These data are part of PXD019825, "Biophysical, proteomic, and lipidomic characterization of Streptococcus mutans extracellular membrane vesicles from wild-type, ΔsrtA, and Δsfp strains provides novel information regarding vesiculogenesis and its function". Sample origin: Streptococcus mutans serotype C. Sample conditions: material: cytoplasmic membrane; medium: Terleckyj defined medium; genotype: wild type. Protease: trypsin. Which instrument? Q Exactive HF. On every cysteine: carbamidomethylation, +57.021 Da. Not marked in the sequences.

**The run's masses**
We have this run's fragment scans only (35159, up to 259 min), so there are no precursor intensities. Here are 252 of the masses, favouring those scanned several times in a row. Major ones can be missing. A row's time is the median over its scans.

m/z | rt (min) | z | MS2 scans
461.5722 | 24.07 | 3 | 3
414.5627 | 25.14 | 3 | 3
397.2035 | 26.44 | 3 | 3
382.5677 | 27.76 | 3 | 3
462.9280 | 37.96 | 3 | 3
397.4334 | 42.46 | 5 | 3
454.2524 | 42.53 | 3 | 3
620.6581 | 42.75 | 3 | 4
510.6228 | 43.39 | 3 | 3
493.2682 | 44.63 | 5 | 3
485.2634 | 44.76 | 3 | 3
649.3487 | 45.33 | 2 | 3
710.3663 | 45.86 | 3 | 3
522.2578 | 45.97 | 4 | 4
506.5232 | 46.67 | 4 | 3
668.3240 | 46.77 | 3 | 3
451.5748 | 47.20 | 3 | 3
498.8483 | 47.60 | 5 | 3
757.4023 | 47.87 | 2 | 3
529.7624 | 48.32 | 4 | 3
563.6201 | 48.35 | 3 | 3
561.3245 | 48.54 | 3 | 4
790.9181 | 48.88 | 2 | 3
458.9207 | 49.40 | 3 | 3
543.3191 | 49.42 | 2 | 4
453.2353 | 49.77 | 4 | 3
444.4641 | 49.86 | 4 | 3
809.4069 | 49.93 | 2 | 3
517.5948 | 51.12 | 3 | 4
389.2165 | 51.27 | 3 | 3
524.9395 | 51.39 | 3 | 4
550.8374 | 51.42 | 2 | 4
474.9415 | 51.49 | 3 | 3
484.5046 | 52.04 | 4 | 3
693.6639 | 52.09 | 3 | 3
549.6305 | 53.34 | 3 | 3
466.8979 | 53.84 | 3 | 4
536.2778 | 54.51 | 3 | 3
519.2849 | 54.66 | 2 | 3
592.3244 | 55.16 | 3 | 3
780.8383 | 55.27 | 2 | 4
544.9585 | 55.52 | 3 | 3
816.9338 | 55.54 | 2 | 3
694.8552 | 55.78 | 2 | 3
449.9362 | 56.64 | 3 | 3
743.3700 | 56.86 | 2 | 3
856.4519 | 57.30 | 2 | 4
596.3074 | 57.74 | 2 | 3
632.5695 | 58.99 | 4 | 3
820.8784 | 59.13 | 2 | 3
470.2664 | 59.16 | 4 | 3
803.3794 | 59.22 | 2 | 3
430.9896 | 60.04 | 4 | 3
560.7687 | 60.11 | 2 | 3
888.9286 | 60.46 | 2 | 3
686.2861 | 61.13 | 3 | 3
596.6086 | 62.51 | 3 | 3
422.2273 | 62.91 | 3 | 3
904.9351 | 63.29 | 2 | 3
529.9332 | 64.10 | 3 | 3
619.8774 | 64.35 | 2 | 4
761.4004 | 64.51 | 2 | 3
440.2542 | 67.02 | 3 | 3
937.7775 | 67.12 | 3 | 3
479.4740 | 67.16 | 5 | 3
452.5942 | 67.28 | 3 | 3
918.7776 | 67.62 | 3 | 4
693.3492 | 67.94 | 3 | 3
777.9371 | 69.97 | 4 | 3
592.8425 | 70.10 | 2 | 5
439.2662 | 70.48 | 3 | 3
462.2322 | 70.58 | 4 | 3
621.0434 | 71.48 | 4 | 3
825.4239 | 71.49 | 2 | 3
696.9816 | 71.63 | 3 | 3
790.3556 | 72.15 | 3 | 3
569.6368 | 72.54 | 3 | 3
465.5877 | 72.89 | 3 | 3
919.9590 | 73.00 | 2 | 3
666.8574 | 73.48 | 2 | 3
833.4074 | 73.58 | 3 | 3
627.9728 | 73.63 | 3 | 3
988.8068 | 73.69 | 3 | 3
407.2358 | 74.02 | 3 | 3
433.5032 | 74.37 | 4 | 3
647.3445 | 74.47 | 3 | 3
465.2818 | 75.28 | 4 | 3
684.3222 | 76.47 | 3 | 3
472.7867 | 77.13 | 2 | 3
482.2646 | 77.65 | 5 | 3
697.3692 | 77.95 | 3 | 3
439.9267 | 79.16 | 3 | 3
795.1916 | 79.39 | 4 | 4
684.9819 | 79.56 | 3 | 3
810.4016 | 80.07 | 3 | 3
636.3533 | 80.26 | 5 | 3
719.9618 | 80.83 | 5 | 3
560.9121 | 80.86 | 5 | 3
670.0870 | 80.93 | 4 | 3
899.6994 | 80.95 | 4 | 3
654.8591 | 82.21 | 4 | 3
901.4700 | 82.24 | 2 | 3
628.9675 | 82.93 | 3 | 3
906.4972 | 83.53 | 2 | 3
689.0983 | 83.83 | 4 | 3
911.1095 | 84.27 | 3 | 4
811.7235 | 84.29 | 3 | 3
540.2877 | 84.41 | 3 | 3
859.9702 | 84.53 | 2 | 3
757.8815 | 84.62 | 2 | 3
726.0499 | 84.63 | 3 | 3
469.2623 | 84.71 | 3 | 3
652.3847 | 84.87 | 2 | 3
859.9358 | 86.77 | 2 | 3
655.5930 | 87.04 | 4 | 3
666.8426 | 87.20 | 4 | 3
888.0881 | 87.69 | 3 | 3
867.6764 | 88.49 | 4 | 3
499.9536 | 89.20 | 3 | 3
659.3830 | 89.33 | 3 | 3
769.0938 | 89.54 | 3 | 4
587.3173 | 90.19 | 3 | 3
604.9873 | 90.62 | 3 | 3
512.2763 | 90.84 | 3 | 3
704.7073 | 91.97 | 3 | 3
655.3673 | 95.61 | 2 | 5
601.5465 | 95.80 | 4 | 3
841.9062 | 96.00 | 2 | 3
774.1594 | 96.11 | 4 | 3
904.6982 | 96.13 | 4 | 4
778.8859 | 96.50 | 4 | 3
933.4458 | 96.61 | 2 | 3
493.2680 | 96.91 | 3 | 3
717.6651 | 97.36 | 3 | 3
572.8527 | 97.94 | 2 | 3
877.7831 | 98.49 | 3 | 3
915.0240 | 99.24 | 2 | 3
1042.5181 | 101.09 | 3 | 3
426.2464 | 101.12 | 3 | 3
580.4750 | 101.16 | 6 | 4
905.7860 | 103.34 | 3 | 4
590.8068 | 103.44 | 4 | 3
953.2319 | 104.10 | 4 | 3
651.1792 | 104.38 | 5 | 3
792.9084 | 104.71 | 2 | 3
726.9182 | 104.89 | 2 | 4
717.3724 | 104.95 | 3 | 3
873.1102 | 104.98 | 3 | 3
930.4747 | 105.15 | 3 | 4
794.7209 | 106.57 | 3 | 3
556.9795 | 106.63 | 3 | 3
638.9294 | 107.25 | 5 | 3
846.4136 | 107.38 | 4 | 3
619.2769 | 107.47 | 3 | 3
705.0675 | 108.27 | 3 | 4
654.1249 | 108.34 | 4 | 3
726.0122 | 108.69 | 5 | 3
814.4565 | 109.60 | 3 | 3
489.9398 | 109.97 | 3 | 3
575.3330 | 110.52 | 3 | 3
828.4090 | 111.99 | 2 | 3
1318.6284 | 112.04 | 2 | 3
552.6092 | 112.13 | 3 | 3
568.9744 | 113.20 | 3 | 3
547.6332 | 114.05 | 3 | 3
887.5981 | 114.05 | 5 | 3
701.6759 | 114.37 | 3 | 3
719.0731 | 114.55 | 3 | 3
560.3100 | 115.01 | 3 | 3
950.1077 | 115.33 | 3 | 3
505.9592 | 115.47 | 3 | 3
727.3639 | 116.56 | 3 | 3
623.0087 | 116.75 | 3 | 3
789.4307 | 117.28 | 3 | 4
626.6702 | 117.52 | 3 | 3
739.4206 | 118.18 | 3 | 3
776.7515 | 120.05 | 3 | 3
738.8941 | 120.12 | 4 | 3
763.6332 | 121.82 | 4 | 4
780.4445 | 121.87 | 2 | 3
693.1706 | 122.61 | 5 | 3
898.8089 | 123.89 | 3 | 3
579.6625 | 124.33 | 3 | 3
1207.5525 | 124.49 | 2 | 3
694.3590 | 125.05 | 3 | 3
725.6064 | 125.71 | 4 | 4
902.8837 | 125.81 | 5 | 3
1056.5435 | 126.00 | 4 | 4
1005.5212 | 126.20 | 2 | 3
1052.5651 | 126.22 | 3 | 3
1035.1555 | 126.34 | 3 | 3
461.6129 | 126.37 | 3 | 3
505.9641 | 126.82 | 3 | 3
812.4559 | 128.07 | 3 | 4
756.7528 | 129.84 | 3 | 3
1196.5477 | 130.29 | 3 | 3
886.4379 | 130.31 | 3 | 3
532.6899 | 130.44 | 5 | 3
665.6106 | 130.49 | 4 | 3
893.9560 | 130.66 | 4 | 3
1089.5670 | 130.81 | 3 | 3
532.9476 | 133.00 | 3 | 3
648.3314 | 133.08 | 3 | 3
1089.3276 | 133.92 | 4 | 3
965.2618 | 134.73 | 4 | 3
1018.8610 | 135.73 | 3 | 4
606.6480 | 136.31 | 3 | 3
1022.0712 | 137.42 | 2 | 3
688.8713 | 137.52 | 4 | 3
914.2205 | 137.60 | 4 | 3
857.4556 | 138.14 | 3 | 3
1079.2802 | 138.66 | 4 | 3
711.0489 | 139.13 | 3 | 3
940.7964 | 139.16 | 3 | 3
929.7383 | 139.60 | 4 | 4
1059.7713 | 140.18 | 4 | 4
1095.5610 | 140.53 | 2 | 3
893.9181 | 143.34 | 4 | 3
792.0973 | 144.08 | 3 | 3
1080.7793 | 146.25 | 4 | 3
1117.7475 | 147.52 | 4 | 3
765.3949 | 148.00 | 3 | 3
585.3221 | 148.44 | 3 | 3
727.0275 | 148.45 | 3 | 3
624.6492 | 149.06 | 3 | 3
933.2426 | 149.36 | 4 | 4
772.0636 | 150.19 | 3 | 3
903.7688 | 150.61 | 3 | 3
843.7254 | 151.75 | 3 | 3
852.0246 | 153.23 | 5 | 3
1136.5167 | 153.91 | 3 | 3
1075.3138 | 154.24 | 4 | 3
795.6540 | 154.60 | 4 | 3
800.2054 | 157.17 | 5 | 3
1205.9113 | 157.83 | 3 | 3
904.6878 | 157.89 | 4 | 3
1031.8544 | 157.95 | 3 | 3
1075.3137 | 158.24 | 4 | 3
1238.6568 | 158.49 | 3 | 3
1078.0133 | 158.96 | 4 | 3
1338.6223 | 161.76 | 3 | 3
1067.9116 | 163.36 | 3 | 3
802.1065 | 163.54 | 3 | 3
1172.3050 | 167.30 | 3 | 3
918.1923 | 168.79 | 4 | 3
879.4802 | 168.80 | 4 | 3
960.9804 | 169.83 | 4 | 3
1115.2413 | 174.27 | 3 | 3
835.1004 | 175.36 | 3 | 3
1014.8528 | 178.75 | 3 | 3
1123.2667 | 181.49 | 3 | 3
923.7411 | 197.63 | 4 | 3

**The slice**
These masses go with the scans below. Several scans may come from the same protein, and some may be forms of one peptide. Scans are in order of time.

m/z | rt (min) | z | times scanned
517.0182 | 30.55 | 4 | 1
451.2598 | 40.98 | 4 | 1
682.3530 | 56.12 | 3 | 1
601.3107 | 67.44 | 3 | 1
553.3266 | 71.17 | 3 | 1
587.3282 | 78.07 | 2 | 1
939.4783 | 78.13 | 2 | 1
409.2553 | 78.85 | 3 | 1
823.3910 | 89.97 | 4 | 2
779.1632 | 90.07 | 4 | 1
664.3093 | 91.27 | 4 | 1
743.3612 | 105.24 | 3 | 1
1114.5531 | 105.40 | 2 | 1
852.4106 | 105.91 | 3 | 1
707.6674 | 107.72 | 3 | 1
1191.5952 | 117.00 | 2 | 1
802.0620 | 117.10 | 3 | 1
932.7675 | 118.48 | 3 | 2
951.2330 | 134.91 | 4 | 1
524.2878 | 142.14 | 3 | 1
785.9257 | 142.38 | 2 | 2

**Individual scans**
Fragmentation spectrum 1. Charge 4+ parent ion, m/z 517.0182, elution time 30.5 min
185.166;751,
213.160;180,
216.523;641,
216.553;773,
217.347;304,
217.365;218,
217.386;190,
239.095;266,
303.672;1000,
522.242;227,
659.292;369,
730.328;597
Call: LVEIAHQTGATTIAHGCTGK, probability 60%
Source protein: Argininosuccinate synthase (argG, Q8CWZ0), if the peptide is right
Ion assignments: y5 at 522.242, y6 +H at 659.292, y7 +A at 730.328, b2 +LV at 213.160, a2 at 185.166

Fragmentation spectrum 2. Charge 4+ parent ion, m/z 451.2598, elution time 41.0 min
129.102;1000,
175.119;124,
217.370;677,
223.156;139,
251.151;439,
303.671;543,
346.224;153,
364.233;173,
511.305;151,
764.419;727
Call: HLIFQGLTKPNQLHR, probability 90%
Source protein: Mini-ribonuclease 3 (mrnC, A0AAX1K2I1)
Ion assignments: y1 +R at 175.119, y6 at 764.419, b2 +HL at 251.151, b3 +I at 364.233, b4 +F at 511.305, b3-H2O at 346.224, a2 at 223.156

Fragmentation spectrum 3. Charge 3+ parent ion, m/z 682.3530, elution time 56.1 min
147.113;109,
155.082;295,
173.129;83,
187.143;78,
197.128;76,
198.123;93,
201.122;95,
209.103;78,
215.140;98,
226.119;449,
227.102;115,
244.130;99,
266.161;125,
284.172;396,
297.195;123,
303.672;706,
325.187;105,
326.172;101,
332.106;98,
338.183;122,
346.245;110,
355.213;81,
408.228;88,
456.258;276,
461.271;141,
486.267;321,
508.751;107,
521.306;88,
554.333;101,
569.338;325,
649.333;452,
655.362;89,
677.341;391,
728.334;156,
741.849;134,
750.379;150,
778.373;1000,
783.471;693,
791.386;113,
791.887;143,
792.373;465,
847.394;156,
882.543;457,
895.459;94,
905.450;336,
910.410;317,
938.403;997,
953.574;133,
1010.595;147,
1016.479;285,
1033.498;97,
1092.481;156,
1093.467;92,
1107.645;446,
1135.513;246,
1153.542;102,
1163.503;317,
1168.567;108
Call: SREIYECPGAVTLLTAHK, probability 99%
Source protein: Argininosuccinate synthase (argG, Q8CWZ0)
Ion assignments: y1 +K at 147.113, y2 +H at 284.172, y3 +A at 355.213, y4 +T at 456.258, y5 +L at 569.338, y7 +TL at 783.471, y8 +V at 882.543, y9 +A at 953.574, y10 +G at 1010.595, y11 +P at 1107.645, y11++ at 554.333, b4 at 486.267, b5 +Y at 649.333, b6 +E at 778.373, b7 +C at 938.403, b9 +PG at 1092.481, b10 +A at 1163.503, y2-H2O at 266.161, y3-NH3 at 338.183, a6 at 750.379, a7 at 910.410, a10 at 1135.513, int. PG at 155.082, int. VT-CO at 173.129, int. TL-CO at 187.143, int. TL-H2O at 197.128, int. VT at 201.122, int. AH at 209.103, int. TL at 215.140, int. PGA at 226.119, int. PGAV at 325.187

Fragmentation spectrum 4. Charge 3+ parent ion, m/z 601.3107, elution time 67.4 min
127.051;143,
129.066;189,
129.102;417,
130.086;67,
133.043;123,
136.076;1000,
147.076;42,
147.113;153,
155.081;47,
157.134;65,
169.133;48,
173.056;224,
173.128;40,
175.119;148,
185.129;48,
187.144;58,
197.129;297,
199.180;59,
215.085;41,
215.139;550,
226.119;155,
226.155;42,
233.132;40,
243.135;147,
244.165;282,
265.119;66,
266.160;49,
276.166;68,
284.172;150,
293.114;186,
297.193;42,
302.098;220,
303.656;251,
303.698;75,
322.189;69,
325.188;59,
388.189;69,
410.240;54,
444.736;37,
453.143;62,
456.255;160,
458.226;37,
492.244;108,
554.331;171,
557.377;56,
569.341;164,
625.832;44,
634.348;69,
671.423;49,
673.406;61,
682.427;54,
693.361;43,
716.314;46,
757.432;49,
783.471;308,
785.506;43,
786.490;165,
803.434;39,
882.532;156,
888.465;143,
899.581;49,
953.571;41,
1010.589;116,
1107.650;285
Against scan 3, the neutral mass is about 243.13 Da lighter. Shared peaks include scan 3's y4, y5, y7, y8, y9, y10, y11 and y11++. Moved by the same mass: that scan's b4 to 243.135 (b2 here).
Call: EIYECPGAVTLLTAHK, probability 99%
Source protein: Argininosuccinate synthase (argG, Q8CWZ0)
Ion assignments: y1 +K at 147.113, y2 +H at 284.172, y4 +TA at 456.255, y5 +L at 569.341, y6 +L at 682.427, y7 +T at 783.471, y8 +V at 882.532, y9 +A at 953.571, y10 +G at 1010.589, y11 +P at 1107.650, y11++ at 554.331, y12++ +C at 634.348, b2 +EI at 243.135, y1-H2O at 129.102, y1-NH3 at 130.086, y2-H2O at 266.160, y5-H2O++ at 276.166, y12-NH3++ at 625.832, b3-H2O at 388.189, a2 at 215.139, int. GA at 129.066, int. PG at 155.081, int. PGA at 226.119, int. YE-CO at 265.119, int. YE at 293.114, int. PGAV at 325.188, int. YEC at 453.143, Imm-C(cam) at 133.043, Imm-Y at 136.076

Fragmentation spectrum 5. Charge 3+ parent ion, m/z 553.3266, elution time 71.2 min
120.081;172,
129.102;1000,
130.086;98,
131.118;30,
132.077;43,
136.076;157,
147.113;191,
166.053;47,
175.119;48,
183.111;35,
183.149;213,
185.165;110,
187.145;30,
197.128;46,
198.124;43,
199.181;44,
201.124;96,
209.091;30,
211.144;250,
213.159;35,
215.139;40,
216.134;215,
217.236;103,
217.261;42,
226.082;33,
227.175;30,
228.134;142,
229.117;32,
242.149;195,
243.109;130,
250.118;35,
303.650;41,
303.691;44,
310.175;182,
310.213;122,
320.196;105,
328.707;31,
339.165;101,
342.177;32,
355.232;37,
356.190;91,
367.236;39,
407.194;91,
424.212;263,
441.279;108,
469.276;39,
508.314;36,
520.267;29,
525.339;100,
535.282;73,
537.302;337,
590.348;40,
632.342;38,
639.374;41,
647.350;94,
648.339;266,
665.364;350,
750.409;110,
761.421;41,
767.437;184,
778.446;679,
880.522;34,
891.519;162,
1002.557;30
Call: SKPLVNQLLQLNYK, probability 99%
Source protein: Phosphotransferase family protein (IGS65_005795, A0AAX1K1D4)
Ion assignments: y1 +K at 147.113, y2 +Y at 310.175, y3 +N at 424.212, y4 +L at 537.302, y5 +Q at 665.364, y6 +L at 778.446, y7 +L at 891.519, b2 +SK at 216.134, b5 +PLV at 525.339, b6 +N at 639.374, b6++ at 320.196, b7 +Q at 767.437, b8 +L at 880.522, y1-H2O at 129.102, y1-NH3 at 130.086, y3-NH3 at 407.194, y4-NH3 at 520.267, y5-NH3 at 648.339, y6-NH3 at 761.421, y8-NH3 at 1002.557, b2-H2O at 198.124, b5-NH3 at 508.314, b7-NH3 at 750.409, int. PL-CO at 183.149, int. LV-CO at 185.165, int. LL-CO at 199.181, int. PL at 211.144, int. LV at 213.159, int. LL at 227.175, int. LN at 228.134, int. QL at 242.149, int. NQ at 243.109, int. PLV at 310.213, int. VNQ at 342.177, int. QLL at 355.232, int. NQL at 356.190, int. NQLL at 469.276, Imm-Y at 136.076

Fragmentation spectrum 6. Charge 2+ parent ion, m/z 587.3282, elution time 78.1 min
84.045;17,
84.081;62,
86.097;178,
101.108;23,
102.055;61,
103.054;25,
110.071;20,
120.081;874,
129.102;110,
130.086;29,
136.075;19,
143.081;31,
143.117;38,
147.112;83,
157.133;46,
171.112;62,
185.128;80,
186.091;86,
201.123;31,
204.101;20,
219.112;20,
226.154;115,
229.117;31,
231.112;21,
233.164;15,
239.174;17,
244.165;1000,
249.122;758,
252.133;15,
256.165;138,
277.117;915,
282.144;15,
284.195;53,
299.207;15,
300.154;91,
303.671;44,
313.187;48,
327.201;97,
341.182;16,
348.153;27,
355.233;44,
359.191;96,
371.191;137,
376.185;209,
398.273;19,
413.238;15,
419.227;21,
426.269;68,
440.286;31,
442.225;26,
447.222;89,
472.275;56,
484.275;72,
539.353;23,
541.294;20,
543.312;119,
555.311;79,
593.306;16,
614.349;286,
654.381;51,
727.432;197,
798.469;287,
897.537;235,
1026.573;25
Call: FEVAIAALDPK, probability 99%
Source protein: Argininosuccinate synthase (argG, Q8CWZ0)
Ion assignments: y1 +K at 147.112, y2 +P at 244.165, y3 +D at 359.191, y4 +L at 472.275, y5 +A at 543.312, y6 +A at 614.349, y7 +I at 727.432, y8 +A at 798.469, y9 +V at 897.537, y10 +E at 1026.573, b2 +FE at 277.117, b3 +V at 376.185, b4 +A at 447.222, y1-H2O at 129.102, y1-NH3 at 130.086, y2-H2O at 226.154, y3-H2O at 341.182, a2 at 249.122, a4 at 419.227, int. AA at 143.081, int. VA-CO at 143.117, int. AI-CO at 157.133, int. VA at 171.112, int. AI at 185.128, int. EV-CO at 201.123, int. EV at 229.117, int. AIA at 256.165, int. EVA-H2O at 282.144, int. VAI at 284.195, int. EVA at 300.154, int. AIAA at 327.201, int. VAIA at 355.233, int. AALD at 371.191, int. EVAI at 413.238, Imm-E-H2O at 84.045, Imm-K-NH3 at 84.081, Imm-L/I at 86.097, Imm-K at 101.108, Imm-E at 102.055, Imm-F at 120.081

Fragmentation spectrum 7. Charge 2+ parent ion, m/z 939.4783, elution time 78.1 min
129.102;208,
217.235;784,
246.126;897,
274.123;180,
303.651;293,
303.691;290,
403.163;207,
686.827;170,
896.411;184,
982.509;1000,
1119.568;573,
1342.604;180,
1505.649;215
Call: CLEGSLVHPAYDYILK, probability 90%
Source protein: Glycine--tRNA ligase alpha subunit (glyQ, Q8CWY6)
Ion assignments: y8 at 982.509, y9 +H at 1119.568, b2 +CL at 274.123, b3 +E at 403.163, b8 at 896.411, b12 at 1342.604, b13 +Y at 1505.649, y1-H2O at 129.102, a2 at 246.126

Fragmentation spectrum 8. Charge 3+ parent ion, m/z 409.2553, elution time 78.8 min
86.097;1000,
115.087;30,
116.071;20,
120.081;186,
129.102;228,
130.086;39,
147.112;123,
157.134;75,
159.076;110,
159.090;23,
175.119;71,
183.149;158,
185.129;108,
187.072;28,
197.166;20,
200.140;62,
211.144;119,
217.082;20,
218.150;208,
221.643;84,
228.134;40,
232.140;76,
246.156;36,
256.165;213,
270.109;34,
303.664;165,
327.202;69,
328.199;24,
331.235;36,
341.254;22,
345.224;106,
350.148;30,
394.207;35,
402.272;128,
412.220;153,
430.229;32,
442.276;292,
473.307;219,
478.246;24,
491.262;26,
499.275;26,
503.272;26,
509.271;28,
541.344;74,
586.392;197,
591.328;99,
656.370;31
Call: INTTPILAALAK, probability 99%
Source protein: Phosphotransferase family protein (IGS65_005795, A0AAX1K1D4)
Ion assignments: y1 +K at 147.112, y2 +A at 218.150, y3 +L at 331.235, y4 +A at 402.272, y5 +A at 473.307, y6 +L at 586.392, b2 +IN at 228.134, b4 +TT at 430.229, y1-H2O at 129.102, y1-NH3 at 130.086, b4-H2O at 412.220, b5-H2O at 509.271, a2 at 200.140, int. LA-CO at 157.134, int. PI-CO at 183.149, int. LA at 185.129, int. PI at 211.144, int. LAA at 256.165, int. AALA at 327.202, Imm-L/I at 86.097
Probably co-isolated: KWYIVDATDVPLGR (4+, m/z 408.97): y1 at 175.119, y2 at 232.140, y3 at 345.224, y4 at 442.276, b3 at 478.246, y5 at 541.344, b4 at 591.328, y6 at 656.370

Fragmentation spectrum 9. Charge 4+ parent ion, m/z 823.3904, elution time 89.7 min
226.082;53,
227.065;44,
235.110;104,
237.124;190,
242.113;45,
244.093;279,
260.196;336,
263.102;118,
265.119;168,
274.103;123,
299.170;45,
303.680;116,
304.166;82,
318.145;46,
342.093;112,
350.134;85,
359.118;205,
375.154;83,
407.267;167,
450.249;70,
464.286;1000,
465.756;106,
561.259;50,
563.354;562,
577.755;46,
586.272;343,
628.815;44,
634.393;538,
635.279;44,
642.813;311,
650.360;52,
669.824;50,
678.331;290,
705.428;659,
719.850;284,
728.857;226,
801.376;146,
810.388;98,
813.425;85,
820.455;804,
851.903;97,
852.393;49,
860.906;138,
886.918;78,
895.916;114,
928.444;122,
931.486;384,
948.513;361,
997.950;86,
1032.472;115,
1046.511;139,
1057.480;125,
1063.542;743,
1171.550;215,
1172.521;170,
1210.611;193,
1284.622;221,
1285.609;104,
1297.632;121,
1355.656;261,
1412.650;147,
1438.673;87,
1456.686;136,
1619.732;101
Call: KSPHSLYDENLATYTSADSFDQDAAVGFIK, probability 99%
Source protein: Argininosuccinate synthase (argG, Q8CWZ0)
Ion assignments: y2 +IK at 260.196, y3 +F at 407.267, y4 +G at 464.286, y5 +V at 563.354, y6 +A at 634.393, y7 +A at 705.428, y8 +D at 820.455, y9 +Q at 948.513, y10 +D at 1063.542, y11 +F at 1210.611, y12 +S at 1297.632, y13 +D at 1412.650, b4 at 450.249, b6 +SL at 650.360, b7 +Y at 813.425, b8 +D at 928.444, b9 +E at 1057.480, b10 +N at 1171.550, b10++ at 586.272, b11 +L at 1284.622, b11++ at 642.813, b12 +A at 1355.656, b12++ at 678.331, b13 +T at 1456.686, b13++ at 728.857, b14++ +Y at 810.388, b15++ +T at 860.906, y9-NH3 at 931.486, y9-H2O++ at 465.756, y10-NH3 at 1046.511, b10-NH3++ at 577.755, b12-NH3++ at 669.824, b13-H2O++ at 719.850, b14-H2O++ at 801.376, b15-H2O++ at 851.903, b15-NH3++ at 852.393, b16-NH3++ at 895.916, b19-NH3++ at 1032.472, int. EN-H2O at 226.082, int. TY-CO at 237.124, int. EN at 244.093, int. FD at 263.102, int. TY at 265.119, int. SAD at 274.103, int. NLA at 299.170, int. VGF at 304.166, int. DSF at 350.134, int. DEN at 359.118

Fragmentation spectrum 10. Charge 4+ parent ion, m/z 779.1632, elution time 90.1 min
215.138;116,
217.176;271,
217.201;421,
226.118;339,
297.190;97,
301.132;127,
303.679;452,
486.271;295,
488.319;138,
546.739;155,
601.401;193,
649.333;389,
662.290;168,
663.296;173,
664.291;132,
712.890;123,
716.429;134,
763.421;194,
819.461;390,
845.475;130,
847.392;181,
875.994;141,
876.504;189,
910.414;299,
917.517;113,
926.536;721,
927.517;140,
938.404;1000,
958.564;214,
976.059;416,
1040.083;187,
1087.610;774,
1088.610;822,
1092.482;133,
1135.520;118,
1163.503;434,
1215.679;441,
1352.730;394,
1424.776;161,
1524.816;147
Compared with scan 3, this peptide measures about 1068.59 Da heavier. Recurring here: scan 3's b4, b5, b7, b9 and b10. Shifted by that mass, divided by the ion's charge: that scan's y1 to 1215.679 (y10 here), y2 to 1352.730 (y11 here), y4 to 1524.816 (y13 here), y11++ to 1088.610 (y20++ here).
Call: SREIYECPGAVTLLTAHKEIEDITLVR, probability 99%
Source protein: Argininosuccinate synthase (argG, Q8CWZ0)
Ion assignments: y4 at 488.319, y5 +I at 601.401, y6 +D at 716.429, y7 +E at 845.475, y8 +I at 958.564, y9 +E at 1087.610, y10 +K at 1215.679, y11 +H at 1352.730, y13 +TA at 1524.816, y14++ +L at 819.461, y15++ +L at 875.994, y16++ +T at 926.536, y17++ +V at 976.059, y19++ +GA at 1040.083, y20++ +P at 1088.610, b4 at 486.271, b5 +Y at 649.333, b7 +EC at 938.404, b9 +PG at 1092.482, b9++ at 546.739, b10 +A at 1163.503, y16-H2O++ at 917.517, a10 at 1135.520, int. TL at 215.138, int. PGA at 226.118

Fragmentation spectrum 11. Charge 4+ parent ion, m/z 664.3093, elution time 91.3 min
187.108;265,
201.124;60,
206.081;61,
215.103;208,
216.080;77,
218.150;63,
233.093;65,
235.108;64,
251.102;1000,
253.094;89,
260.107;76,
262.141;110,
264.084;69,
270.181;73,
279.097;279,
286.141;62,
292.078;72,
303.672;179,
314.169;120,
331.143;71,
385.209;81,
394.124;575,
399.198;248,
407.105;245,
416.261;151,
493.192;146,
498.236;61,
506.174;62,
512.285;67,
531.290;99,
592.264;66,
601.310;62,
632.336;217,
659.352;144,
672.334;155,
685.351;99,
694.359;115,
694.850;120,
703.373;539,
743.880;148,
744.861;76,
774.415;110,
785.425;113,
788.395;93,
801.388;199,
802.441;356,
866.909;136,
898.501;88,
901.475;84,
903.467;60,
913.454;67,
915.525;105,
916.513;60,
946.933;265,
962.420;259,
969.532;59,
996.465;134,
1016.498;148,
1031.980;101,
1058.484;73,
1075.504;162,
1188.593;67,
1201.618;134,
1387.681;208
Call: DYDVVAVCMDVGEGKDLEFIHDK, probability 99%
Source protein: Argininosuccinate synthase (argG, Q8CWZ0)
Ion assignments: y2 +DK at 262.141, y3 +H at 399.198, y4 +I at 512.285, y5 +F at 659.352, y6 +E at 788.395, y7 +L at 901.475, y8 +D at 1016.498, y10 +GK at 1201.618, y10++ at 601.310, y12 +GE at 1387.681, y13++ +V at 743.880, y14++ +D at 801.388, y15++ +M at 866.909, y16++ +C at 946.933, y17++ +V at 996.465, y18++ +A at 1031.980, b2 +DY at 279.097, b3 +D at 394.124, b4 +V at 493.192, b5 +V at 592.264, y12-H2O++ at 685.351, a2 at 251.102, int. DV-CO at 187.108, int. DV at 215.103, int. HD at 253.094, int. VC at 260.107, int. CM-CO at 264.084, int. VVA at 270.181, int. VGE at 286.141, int. CM at 292.078, int. DVV at 314.169, int. AVC at 331.143, int. DVVA at 385.209, int. CMD at 407.105, int. VCMD at 506.174
Probably co-isolated: DFKNDNLDILVATDVAAR (3+, m/z 664.01): y4 at 416.261, y5 at 531.290, y6 at 632.336, y7 at 703.373, y8 at 802.441, y9 at 915.525, b8 at 962.420, b9 at 1075.504, b10 at 1188.593

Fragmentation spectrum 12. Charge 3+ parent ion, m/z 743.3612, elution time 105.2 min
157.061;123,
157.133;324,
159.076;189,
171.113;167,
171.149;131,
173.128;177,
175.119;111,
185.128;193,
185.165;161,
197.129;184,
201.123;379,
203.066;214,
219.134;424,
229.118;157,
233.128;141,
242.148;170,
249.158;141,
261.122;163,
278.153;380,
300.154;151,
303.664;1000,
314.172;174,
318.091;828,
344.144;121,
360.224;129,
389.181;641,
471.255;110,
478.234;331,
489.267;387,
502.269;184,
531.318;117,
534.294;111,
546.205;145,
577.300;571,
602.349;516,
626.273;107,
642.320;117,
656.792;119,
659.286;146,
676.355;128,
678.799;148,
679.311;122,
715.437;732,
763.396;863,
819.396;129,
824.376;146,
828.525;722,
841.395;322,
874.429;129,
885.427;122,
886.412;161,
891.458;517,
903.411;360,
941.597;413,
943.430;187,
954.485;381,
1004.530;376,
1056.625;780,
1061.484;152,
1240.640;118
Call: SAPYQISENAYLQSVVAEMK, probability 90%
Source protein: Phosphotransferase family protein (IGS65_005795, A0AAX1K1D4)
Ion assignments: y2 +MK at 278.153, y4 +AE at 478.234, y5 +V at 577.300, y7 +SV at 763.396, y8 +Q at 891.458, y9 +L at 1004.530, b2 +SA at 159.076, b10 at 1061.484, y2-NH3 at 261.122, y3-H2O at 389.181, y8-NH3 at 874.429, b6-H2O at 642.320, int. VAE at 300.154

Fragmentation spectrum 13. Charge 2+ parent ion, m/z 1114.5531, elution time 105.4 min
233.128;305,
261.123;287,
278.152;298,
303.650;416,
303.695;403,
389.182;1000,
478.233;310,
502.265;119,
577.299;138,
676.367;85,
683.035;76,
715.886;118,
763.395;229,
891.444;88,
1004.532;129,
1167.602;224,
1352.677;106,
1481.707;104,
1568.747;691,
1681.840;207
The same neutral mass as scan 12, in a different charge state and at about the same time. The peaks in common include that scan's y2, y4, y5, y7, y8 and y9.
Call: SAPYQISENAYLQSVVAEMK, probability 99%
Source protein: Phosphotransferase family protein (IGS65_005795, A0AAX1K1D4)
Ion assignments: y2 +MK at 278.152, y4 +AE at 478.233, y5 +V at 577.299, y6 +V at 676.367, y7 +S at 763.395, y8 +Q at 891.444, y9 +L at 1004.532, y10 +Y at 1167.602, y12 +NA at 1352.677, y13 +E at 1481.707, y14 +S at 1568.747, y15 +I at 1681.840, y2-NH3 at 261.123, y3-H2O at 389.182, int. PYQI at 502.265

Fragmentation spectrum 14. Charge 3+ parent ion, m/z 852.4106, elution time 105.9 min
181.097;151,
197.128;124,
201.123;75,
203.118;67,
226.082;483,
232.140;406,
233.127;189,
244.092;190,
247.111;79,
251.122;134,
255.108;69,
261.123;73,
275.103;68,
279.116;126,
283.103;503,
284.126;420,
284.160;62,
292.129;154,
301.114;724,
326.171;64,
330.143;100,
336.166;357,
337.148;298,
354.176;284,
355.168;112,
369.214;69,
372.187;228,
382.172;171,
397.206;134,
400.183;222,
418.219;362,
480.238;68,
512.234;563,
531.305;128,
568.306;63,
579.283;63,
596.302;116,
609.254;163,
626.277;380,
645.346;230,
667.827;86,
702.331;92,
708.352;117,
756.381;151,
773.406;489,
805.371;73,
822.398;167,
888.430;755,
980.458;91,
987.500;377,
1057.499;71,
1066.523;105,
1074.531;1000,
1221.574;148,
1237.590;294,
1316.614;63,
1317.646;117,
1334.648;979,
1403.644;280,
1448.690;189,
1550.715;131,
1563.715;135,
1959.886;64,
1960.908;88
Call: ENGVPVPADLDNPYSVDQNLWGR, probability 99%
Source protein: Argininosuccinate synthase (argG, Q8CWZ0)
Ion assignments: y2 +GR at 232.140, y3 +W at 418.219, y4 +L at 531.305, y5 +N at 645.346, y6 +Q at 773.406, y7 +D at 888.430, y8 +V at 987.500, y9 +S at 1074.531, y10 +Y at 1237.590, y11 +P at 1334.648, y11++ at 667.827, y12 +N at 1448.690, y13 +D at 1563.715, y17++ at 980.458, b2 +EN at 244.092, b3 +G at 301.114, b4 +V at 400.183, b6 +PV at 596.302, b12 at 1221.574, y6-NH3 at 756.381, y9-NH3 at 1057.499, b2-H2O at 226.082, b3-H2O at 283.103, b4-H2O at 382.172, b15-H2O at 1550.715, a4 at 372.187, a6 at 568.306, int. VP at 197.128, int. PY-CO at 233.127, int. PY at 261.123, int. PAD at 284.126, int. PADL at 397.206, int. PADLD at 512.234, int. PADLDN at 626.277

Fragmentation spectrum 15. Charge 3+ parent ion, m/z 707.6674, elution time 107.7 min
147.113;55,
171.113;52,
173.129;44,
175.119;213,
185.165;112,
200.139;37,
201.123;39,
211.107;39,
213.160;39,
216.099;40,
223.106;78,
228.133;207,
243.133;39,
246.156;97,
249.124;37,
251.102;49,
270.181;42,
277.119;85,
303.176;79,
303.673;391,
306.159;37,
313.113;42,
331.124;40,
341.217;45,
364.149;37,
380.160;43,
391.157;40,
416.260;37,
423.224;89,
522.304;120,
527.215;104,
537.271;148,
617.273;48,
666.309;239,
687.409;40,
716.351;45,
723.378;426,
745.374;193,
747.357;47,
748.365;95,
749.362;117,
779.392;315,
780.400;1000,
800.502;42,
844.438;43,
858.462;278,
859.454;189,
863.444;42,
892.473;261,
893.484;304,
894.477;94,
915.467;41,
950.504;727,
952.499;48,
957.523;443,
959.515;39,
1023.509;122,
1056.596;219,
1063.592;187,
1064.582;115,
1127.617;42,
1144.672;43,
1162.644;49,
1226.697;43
Call: YSFEISNQEMLLENFEK, probability 99%
Source protein: Glycine--tRNA ligase alpha subunit (glyQ, Q8CWY6)
Ion assignments: y1 +K at 147.113, y3 +FE at 423.224, y4 +N at 537.271, y5 +E at 666.309, y6 +L at 779.392, y7 +L at 892.473, y8 +M at 1023.509, b2 +YS at 251.102, b4 +FE at 527.215, b3-H2O at 380.160, a2 at 223.106
Probably co-isolated: IKSDSDVLVVIGIGGSYLGAR (3+, m/z 707.06): y1 at 175.119, y2 at 246.156, y3 at 303.176, y4 at 416.260, y7 at 723.378, b7 at 745.374, y8 at 780.400, b8 at 858.462, y9 at 893.484, y10 at 950.504, b9 at 957.523, b10 at 1056.596, y11 at 1063.592, b12 at 1226.697

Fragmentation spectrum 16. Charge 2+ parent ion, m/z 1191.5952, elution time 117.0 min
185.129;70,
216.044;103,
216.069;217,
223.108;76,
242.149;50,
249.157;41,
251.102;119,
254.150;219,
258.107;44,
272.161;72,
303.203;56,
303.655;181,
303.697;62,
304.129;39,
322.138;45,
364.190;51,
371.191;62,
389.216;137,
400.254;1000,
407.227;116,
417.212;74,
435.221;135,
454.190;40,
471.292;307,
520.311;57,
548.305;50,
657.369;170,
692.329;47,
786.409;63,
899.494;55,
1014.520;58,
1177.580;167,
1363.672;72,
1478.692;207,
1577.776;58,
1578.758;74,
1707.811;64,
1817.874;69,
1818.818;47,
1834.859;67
Call: LASYIQEVDSVYDIEWAPGVK, probability 99%
Source protein: Glycine--tRNA ligase alpha subunit (glyQ, Q8CWY6)
Ion assignments: y3 +GVK at 303.203, y4 +P at 400.254, y5 +A at 471.292, y6 +W at 657.369, y7 +E at 786.409, y8 +I at 899.494, y9 +D at 1014.520, y10 +Y at 1177.580, y12 +SV at 1363.672, y13 +D at 1478.692, y14 +V at 1577.776, y16 +QE at 1834.859, b2 +LA at 185.129, b3 +S at 272.161, b4 +Y at 435.221, b5 +I at 548.305, y16-NH3 at 1817.874, b3-H2O at 254.150, b4-H2O at 417.212, b14-H2O at 1578.758, b15-H2O at 1707.811, a4 at 407.227, a5 at 520.311, int. SY-CO at 223.108, int. IQ at 242.149, int. SY at 251.102, int. QE at 258.107, int. ASY-H2O at 304.129, int. ASY at 322.138, int. IQE at 371.191

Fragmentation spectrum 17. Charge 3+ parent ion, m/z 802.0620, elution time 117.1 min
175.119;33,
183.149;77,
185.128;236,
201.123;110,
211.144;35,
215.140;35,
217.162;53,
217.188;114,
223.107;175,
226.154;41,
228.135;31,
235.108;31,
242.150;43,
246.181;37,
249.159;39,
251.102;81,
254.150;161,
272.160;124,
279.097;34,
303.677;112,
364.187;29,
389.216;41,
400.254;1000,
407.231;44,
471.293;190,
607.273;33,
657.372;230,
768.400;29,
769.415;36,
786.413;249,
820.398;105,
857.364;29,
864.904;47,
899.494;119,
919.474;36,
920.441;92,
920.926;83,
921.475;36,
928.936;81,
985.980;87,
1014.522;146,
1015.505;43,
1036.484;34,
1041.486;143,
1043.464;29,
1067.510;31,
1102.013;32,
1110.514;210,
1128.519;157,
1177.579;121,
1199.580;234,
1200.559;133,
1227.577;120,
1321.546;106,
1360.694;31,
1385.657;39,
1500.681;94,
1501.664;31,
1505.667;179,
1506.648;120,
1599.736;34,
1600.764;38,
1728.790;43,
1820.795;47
Compared with scan 16, the neutral mass is about 21.99 Da heavier. Shared peaks include scan 16's b3, y4, y5, y6, y7, y8, y9 and y10. Moved by the same mass: scan 16's y13 to 1500.681, y14 to 1599.736.
Call: LASYIQEVDSVYDIEWAPGVK and a sodium ion in place of a proton (+21.982 Da), position not fixed by the fragments, probability 90%
Source protein: Glycine--tRNA ligase alpha subunit (glyQ, Q8CWY6)
Ion assignments: y2 +VK at 246.181, y4 +PG at 400.254, y5 +A at 471.293, y6 +W at 657.372, y7 +E at 786.413, y8 +I at 899.494, y9 +D at 1014.522, y10 +Y at 1177.579, y13 +D(+21.98)SV at 1500.681, y14 +V at 1599.736, y15 +E at 1728.790, y15++ at 864.904, y16++ +Q at 928.936, y19++ +SYI at 1110.514, b2 +LA at 185.128, b3 +S at 272.160, b9 at 1041.486, b10 +S at 1128.519, b11 +V at 1227.577, b13 +YD at 1505.667, y7-H2O at 768.400, y19-NH3++ at 1102.013, b3-H2O at 254.150, b14-H2O at 1600.764, a11 at 1199.580, int. SY-CO at 223.107, int. IQ at 242.150, int. SY at 251.102, int. YD at 279.097, int. SYI at 364.187

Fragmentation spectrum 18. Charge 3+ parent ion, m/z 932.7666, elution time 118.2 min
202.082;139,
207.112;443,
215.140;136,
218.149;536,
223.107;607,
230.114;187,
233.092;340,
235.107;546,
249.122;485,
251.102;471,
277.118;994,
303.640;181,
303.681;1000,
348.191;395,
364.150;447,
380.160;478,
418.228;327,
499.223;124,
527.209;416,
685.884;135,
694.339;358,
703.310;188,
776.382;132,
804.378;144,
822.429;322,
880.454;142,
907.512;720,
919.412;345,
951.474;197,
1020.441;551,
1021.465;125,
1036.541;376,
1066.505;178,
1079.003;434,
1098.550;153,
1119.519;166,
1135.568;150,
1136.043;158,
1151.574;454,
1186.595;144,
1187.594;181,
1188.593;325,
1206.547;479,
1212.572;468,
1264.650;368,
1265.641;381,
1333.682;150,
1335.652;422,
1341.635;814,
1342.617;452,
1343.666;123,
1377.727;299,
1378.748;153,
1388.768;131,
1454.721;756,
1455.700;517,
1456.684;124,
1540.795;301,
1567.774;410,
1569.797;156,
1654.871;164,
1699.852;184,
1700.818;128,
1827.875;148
Relative to scan 15, this peptide measures about 675.30 Da heavier. The peaks in common include scan 15's b2 and b4. Moved by the same mass: that scan's y1 to 822.429 (y7 here), y4 to 1212.572 (y10 here), y5 to 1341.635 (y11 here), y6 to 1454.721 (y12 here), y7 to 1567.774 (y13 here).
Call: YSFEISNQEMLLENFEKFEAEAK, probability 90%
Source protein: Glycine--tRNA ligase alpha subunit (glyQ, Q8CWY6)
Ion assignments: y2 +AK at 218.149, y4 +AE at 418.228, y6 +FE at 694.339, y7 +K at 822.429, y8 +E at 951.474, y9 +F at 1098.550, y10 +N at 1212.572, y11 +E at 1341.635, y12 +L at 1454.721, y13 +L at 1567.774, y15 +EM at 1827.875, y18++ +SNQ at 1079.003, y19++ +I at 1135.568, b2 +YS at 251.102, b4 +FE at 527.209, b11 at 1342.617, b12 +L at 1455.700, b2-H2O at 233.092, b3-H2O at 380.160, a2 at 223.107, int. SFE at 364.150

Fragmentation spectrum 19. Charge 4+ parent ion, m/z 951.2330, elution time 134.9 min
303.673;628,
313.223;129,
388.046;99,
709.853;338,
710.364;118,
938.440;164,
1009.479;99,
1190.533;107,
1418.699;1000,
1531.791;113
Call: VGAIESYVLDIKDEFAEEYVLPALQAHAYYEQK, probability 60%
Source protein: Argininosuccinate synthase (argG, Q8CWZ0), if the peptide is right
Ion assignments: y7 at 938.440, y8 +A at 1009.479, y12 at 1418.699, y12++ at 709.853, y13 +L at 1531.791

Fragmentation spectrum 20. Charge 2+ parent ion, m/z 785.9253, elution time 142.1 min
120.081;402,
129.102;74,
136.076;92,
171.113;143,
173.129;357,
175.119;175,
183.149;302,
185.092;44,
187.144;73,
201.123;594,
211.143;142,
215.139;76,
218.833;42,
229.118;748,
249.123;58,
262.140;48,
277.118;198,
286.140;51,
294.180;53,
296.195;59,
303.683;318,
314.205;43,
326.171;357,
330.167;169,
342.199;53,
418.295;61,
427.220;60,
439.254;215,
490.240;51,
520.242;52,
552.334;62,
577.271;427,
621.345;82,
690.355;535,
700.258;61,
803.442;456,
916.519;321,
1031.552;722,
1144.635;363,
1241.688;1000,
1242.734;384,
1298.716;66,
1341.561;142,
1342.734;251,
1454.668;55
Call: VETPLDLLLSWER, probability 99%
Source protein: Phosphotransferase family protein (IGS65_005795, A0AAX1K1D4)
Ion assignments: y1 +R at 175.119, y3 +WE at 490.240, y4 +S at 577.271, y5 +L at 690.355, y6 +L at 803.442, y7 +L at 916.519, y8 +D at 1031.552, y9 +L at 1144.635, y10 +P at 1241.688, y10++ at 621.345, y11 +T at 1342.734, b2 +VE at 229.118, b3 +T at 330.167, b4 +P at 427.220, a2 at 201.123, int. PL-CO at 183.149, int. PL at 211.143, int. LLS-H2O at 296.195, int. LLS at 314.205, int. PLD at 326.171, int. PLDL at 439.254

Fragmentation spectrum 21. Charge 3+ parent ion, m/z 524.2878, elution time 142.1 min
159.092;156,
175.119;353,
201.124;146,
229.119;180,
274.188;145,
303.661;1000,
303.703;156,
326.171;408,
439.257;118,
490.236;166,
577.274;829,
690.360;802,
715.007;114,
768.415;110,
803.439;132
The same neutral mass as scan 20, at another charge and at about the same time. The peaks in common include that scan's b2, y1, y3, y4, y5 and y6.
Call: VETPLDLLLSWER, probability 99%
Source protein: Phosphotransferase family protein (IGS65_005795, A0AAX1K1D4)
Ion assignments: y1 +R at 175.119, y3 +WE at 490.236, y4 +S at 577.274, y5 +L at 690.360, y6 +L at 803.439, b2 +VE at 229.119, b7 at 768.415, a2 at 201.124, int. PLD at 326.171, int. PLDL at 439.257, Imm-W at 159.092

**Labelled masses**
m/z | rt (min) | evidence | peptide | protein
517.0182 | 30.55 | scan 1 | LVEIAHQTGATTIAHGCTGK (uncertain) | argG, if the peptide is right
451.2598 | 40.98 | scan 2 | HLIFQGLTKPNQLHR | mrnC
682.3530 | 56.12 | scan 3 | SREIYECPGAVTLLTAHK | argG
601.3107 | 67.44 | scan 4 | EIYECPGAVTLLTAHK | argG
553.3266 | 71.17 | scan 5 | SKPLVNQLLQLNYK | Phosphotransferase family protein (A0AAX1K1D4)
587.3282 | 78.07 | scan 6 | FEVAIAALDPK | argG
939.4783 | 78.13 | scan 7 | CLEGSLVHPAYDYILK | glyQ
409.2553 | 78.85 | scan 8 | INTTPILAALAK | Phosphotransferase family protein (A0AAX1K1D4)
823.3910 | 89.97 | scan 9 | KSPHSLYDENLATYTSADSFDQDAAVGFIK | argG
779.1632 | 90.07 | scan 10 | SREIYECPGAVTLLTAHKEIEDITLVR | argG
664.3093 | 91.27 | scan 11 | DYDVVAVCMDVGEGKDLEFIHDK | argG
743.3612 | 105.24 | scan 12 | SAPYQISENAYLQSVVAEMK | Phosphotransferase family protein (A0AAX1K1D4)
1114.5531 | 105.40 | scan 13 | SAPYQISENAYLQSVVAEMK | Phosphotransferase family protein (A0AAX1K1D4)
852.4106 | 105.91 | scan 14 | ENGVPVPADLDNPYSVDQNLWGR | argG
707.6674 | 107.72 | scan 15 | YSFEISNQEMLLENFEK | glyQ
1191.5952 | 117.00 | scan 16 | LASYIQEVDSVYDIEWAPGVK | glyQ
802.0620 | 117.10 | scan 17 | LASYIQEVDSVYDIEWAPGVK and a sodium ion in place of a proton (+21.982 Da), position not fixed by the fragments | glyQ
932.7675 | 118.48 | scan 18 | YSFEISNQEMLLENFEKFEAEAK | glyQ
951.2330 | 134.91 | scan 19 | VGAIESYVLDIKDEFAEEYVLPALQAHAYYEQK (uncertain) | argG, if the peptide is right
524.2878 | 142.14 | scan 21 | VETPLDLLLSWER | Phosphotransferase family protein (A0AAX1K1D4)
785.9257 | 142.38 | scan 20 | VETPLDLLLSWER | Phosphotransferase family protein (A0AAX1K1D4)

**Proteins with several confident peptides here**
- Scans 3, 4, 6, 9, 10, 11 and 14: 7 peptides of Argininosuccinate synthase (argG, Q8CWZ0). These scans cover residues 26-48, 126-136, 159-181, 266-292 and 352-381 of its 396 residues. Scans 1 and 19 may belong here too.
- Scans 5, 8, 12, 13, 20 and 21: 4 peptides of Phosphotransferase family protein (IGS65_005795, A0AAX1K1D4). These scans cover residues 35-46 and 96-142 of its 260 residues.
- Scans 7, 15, 16, 17 and 18: 4 peptides of Glycine--tRNA ligase alpha subunit (glyQ, Q8CWY6). These scans cover residues 168-188, 203-225 and 227-242 of its 305 residues.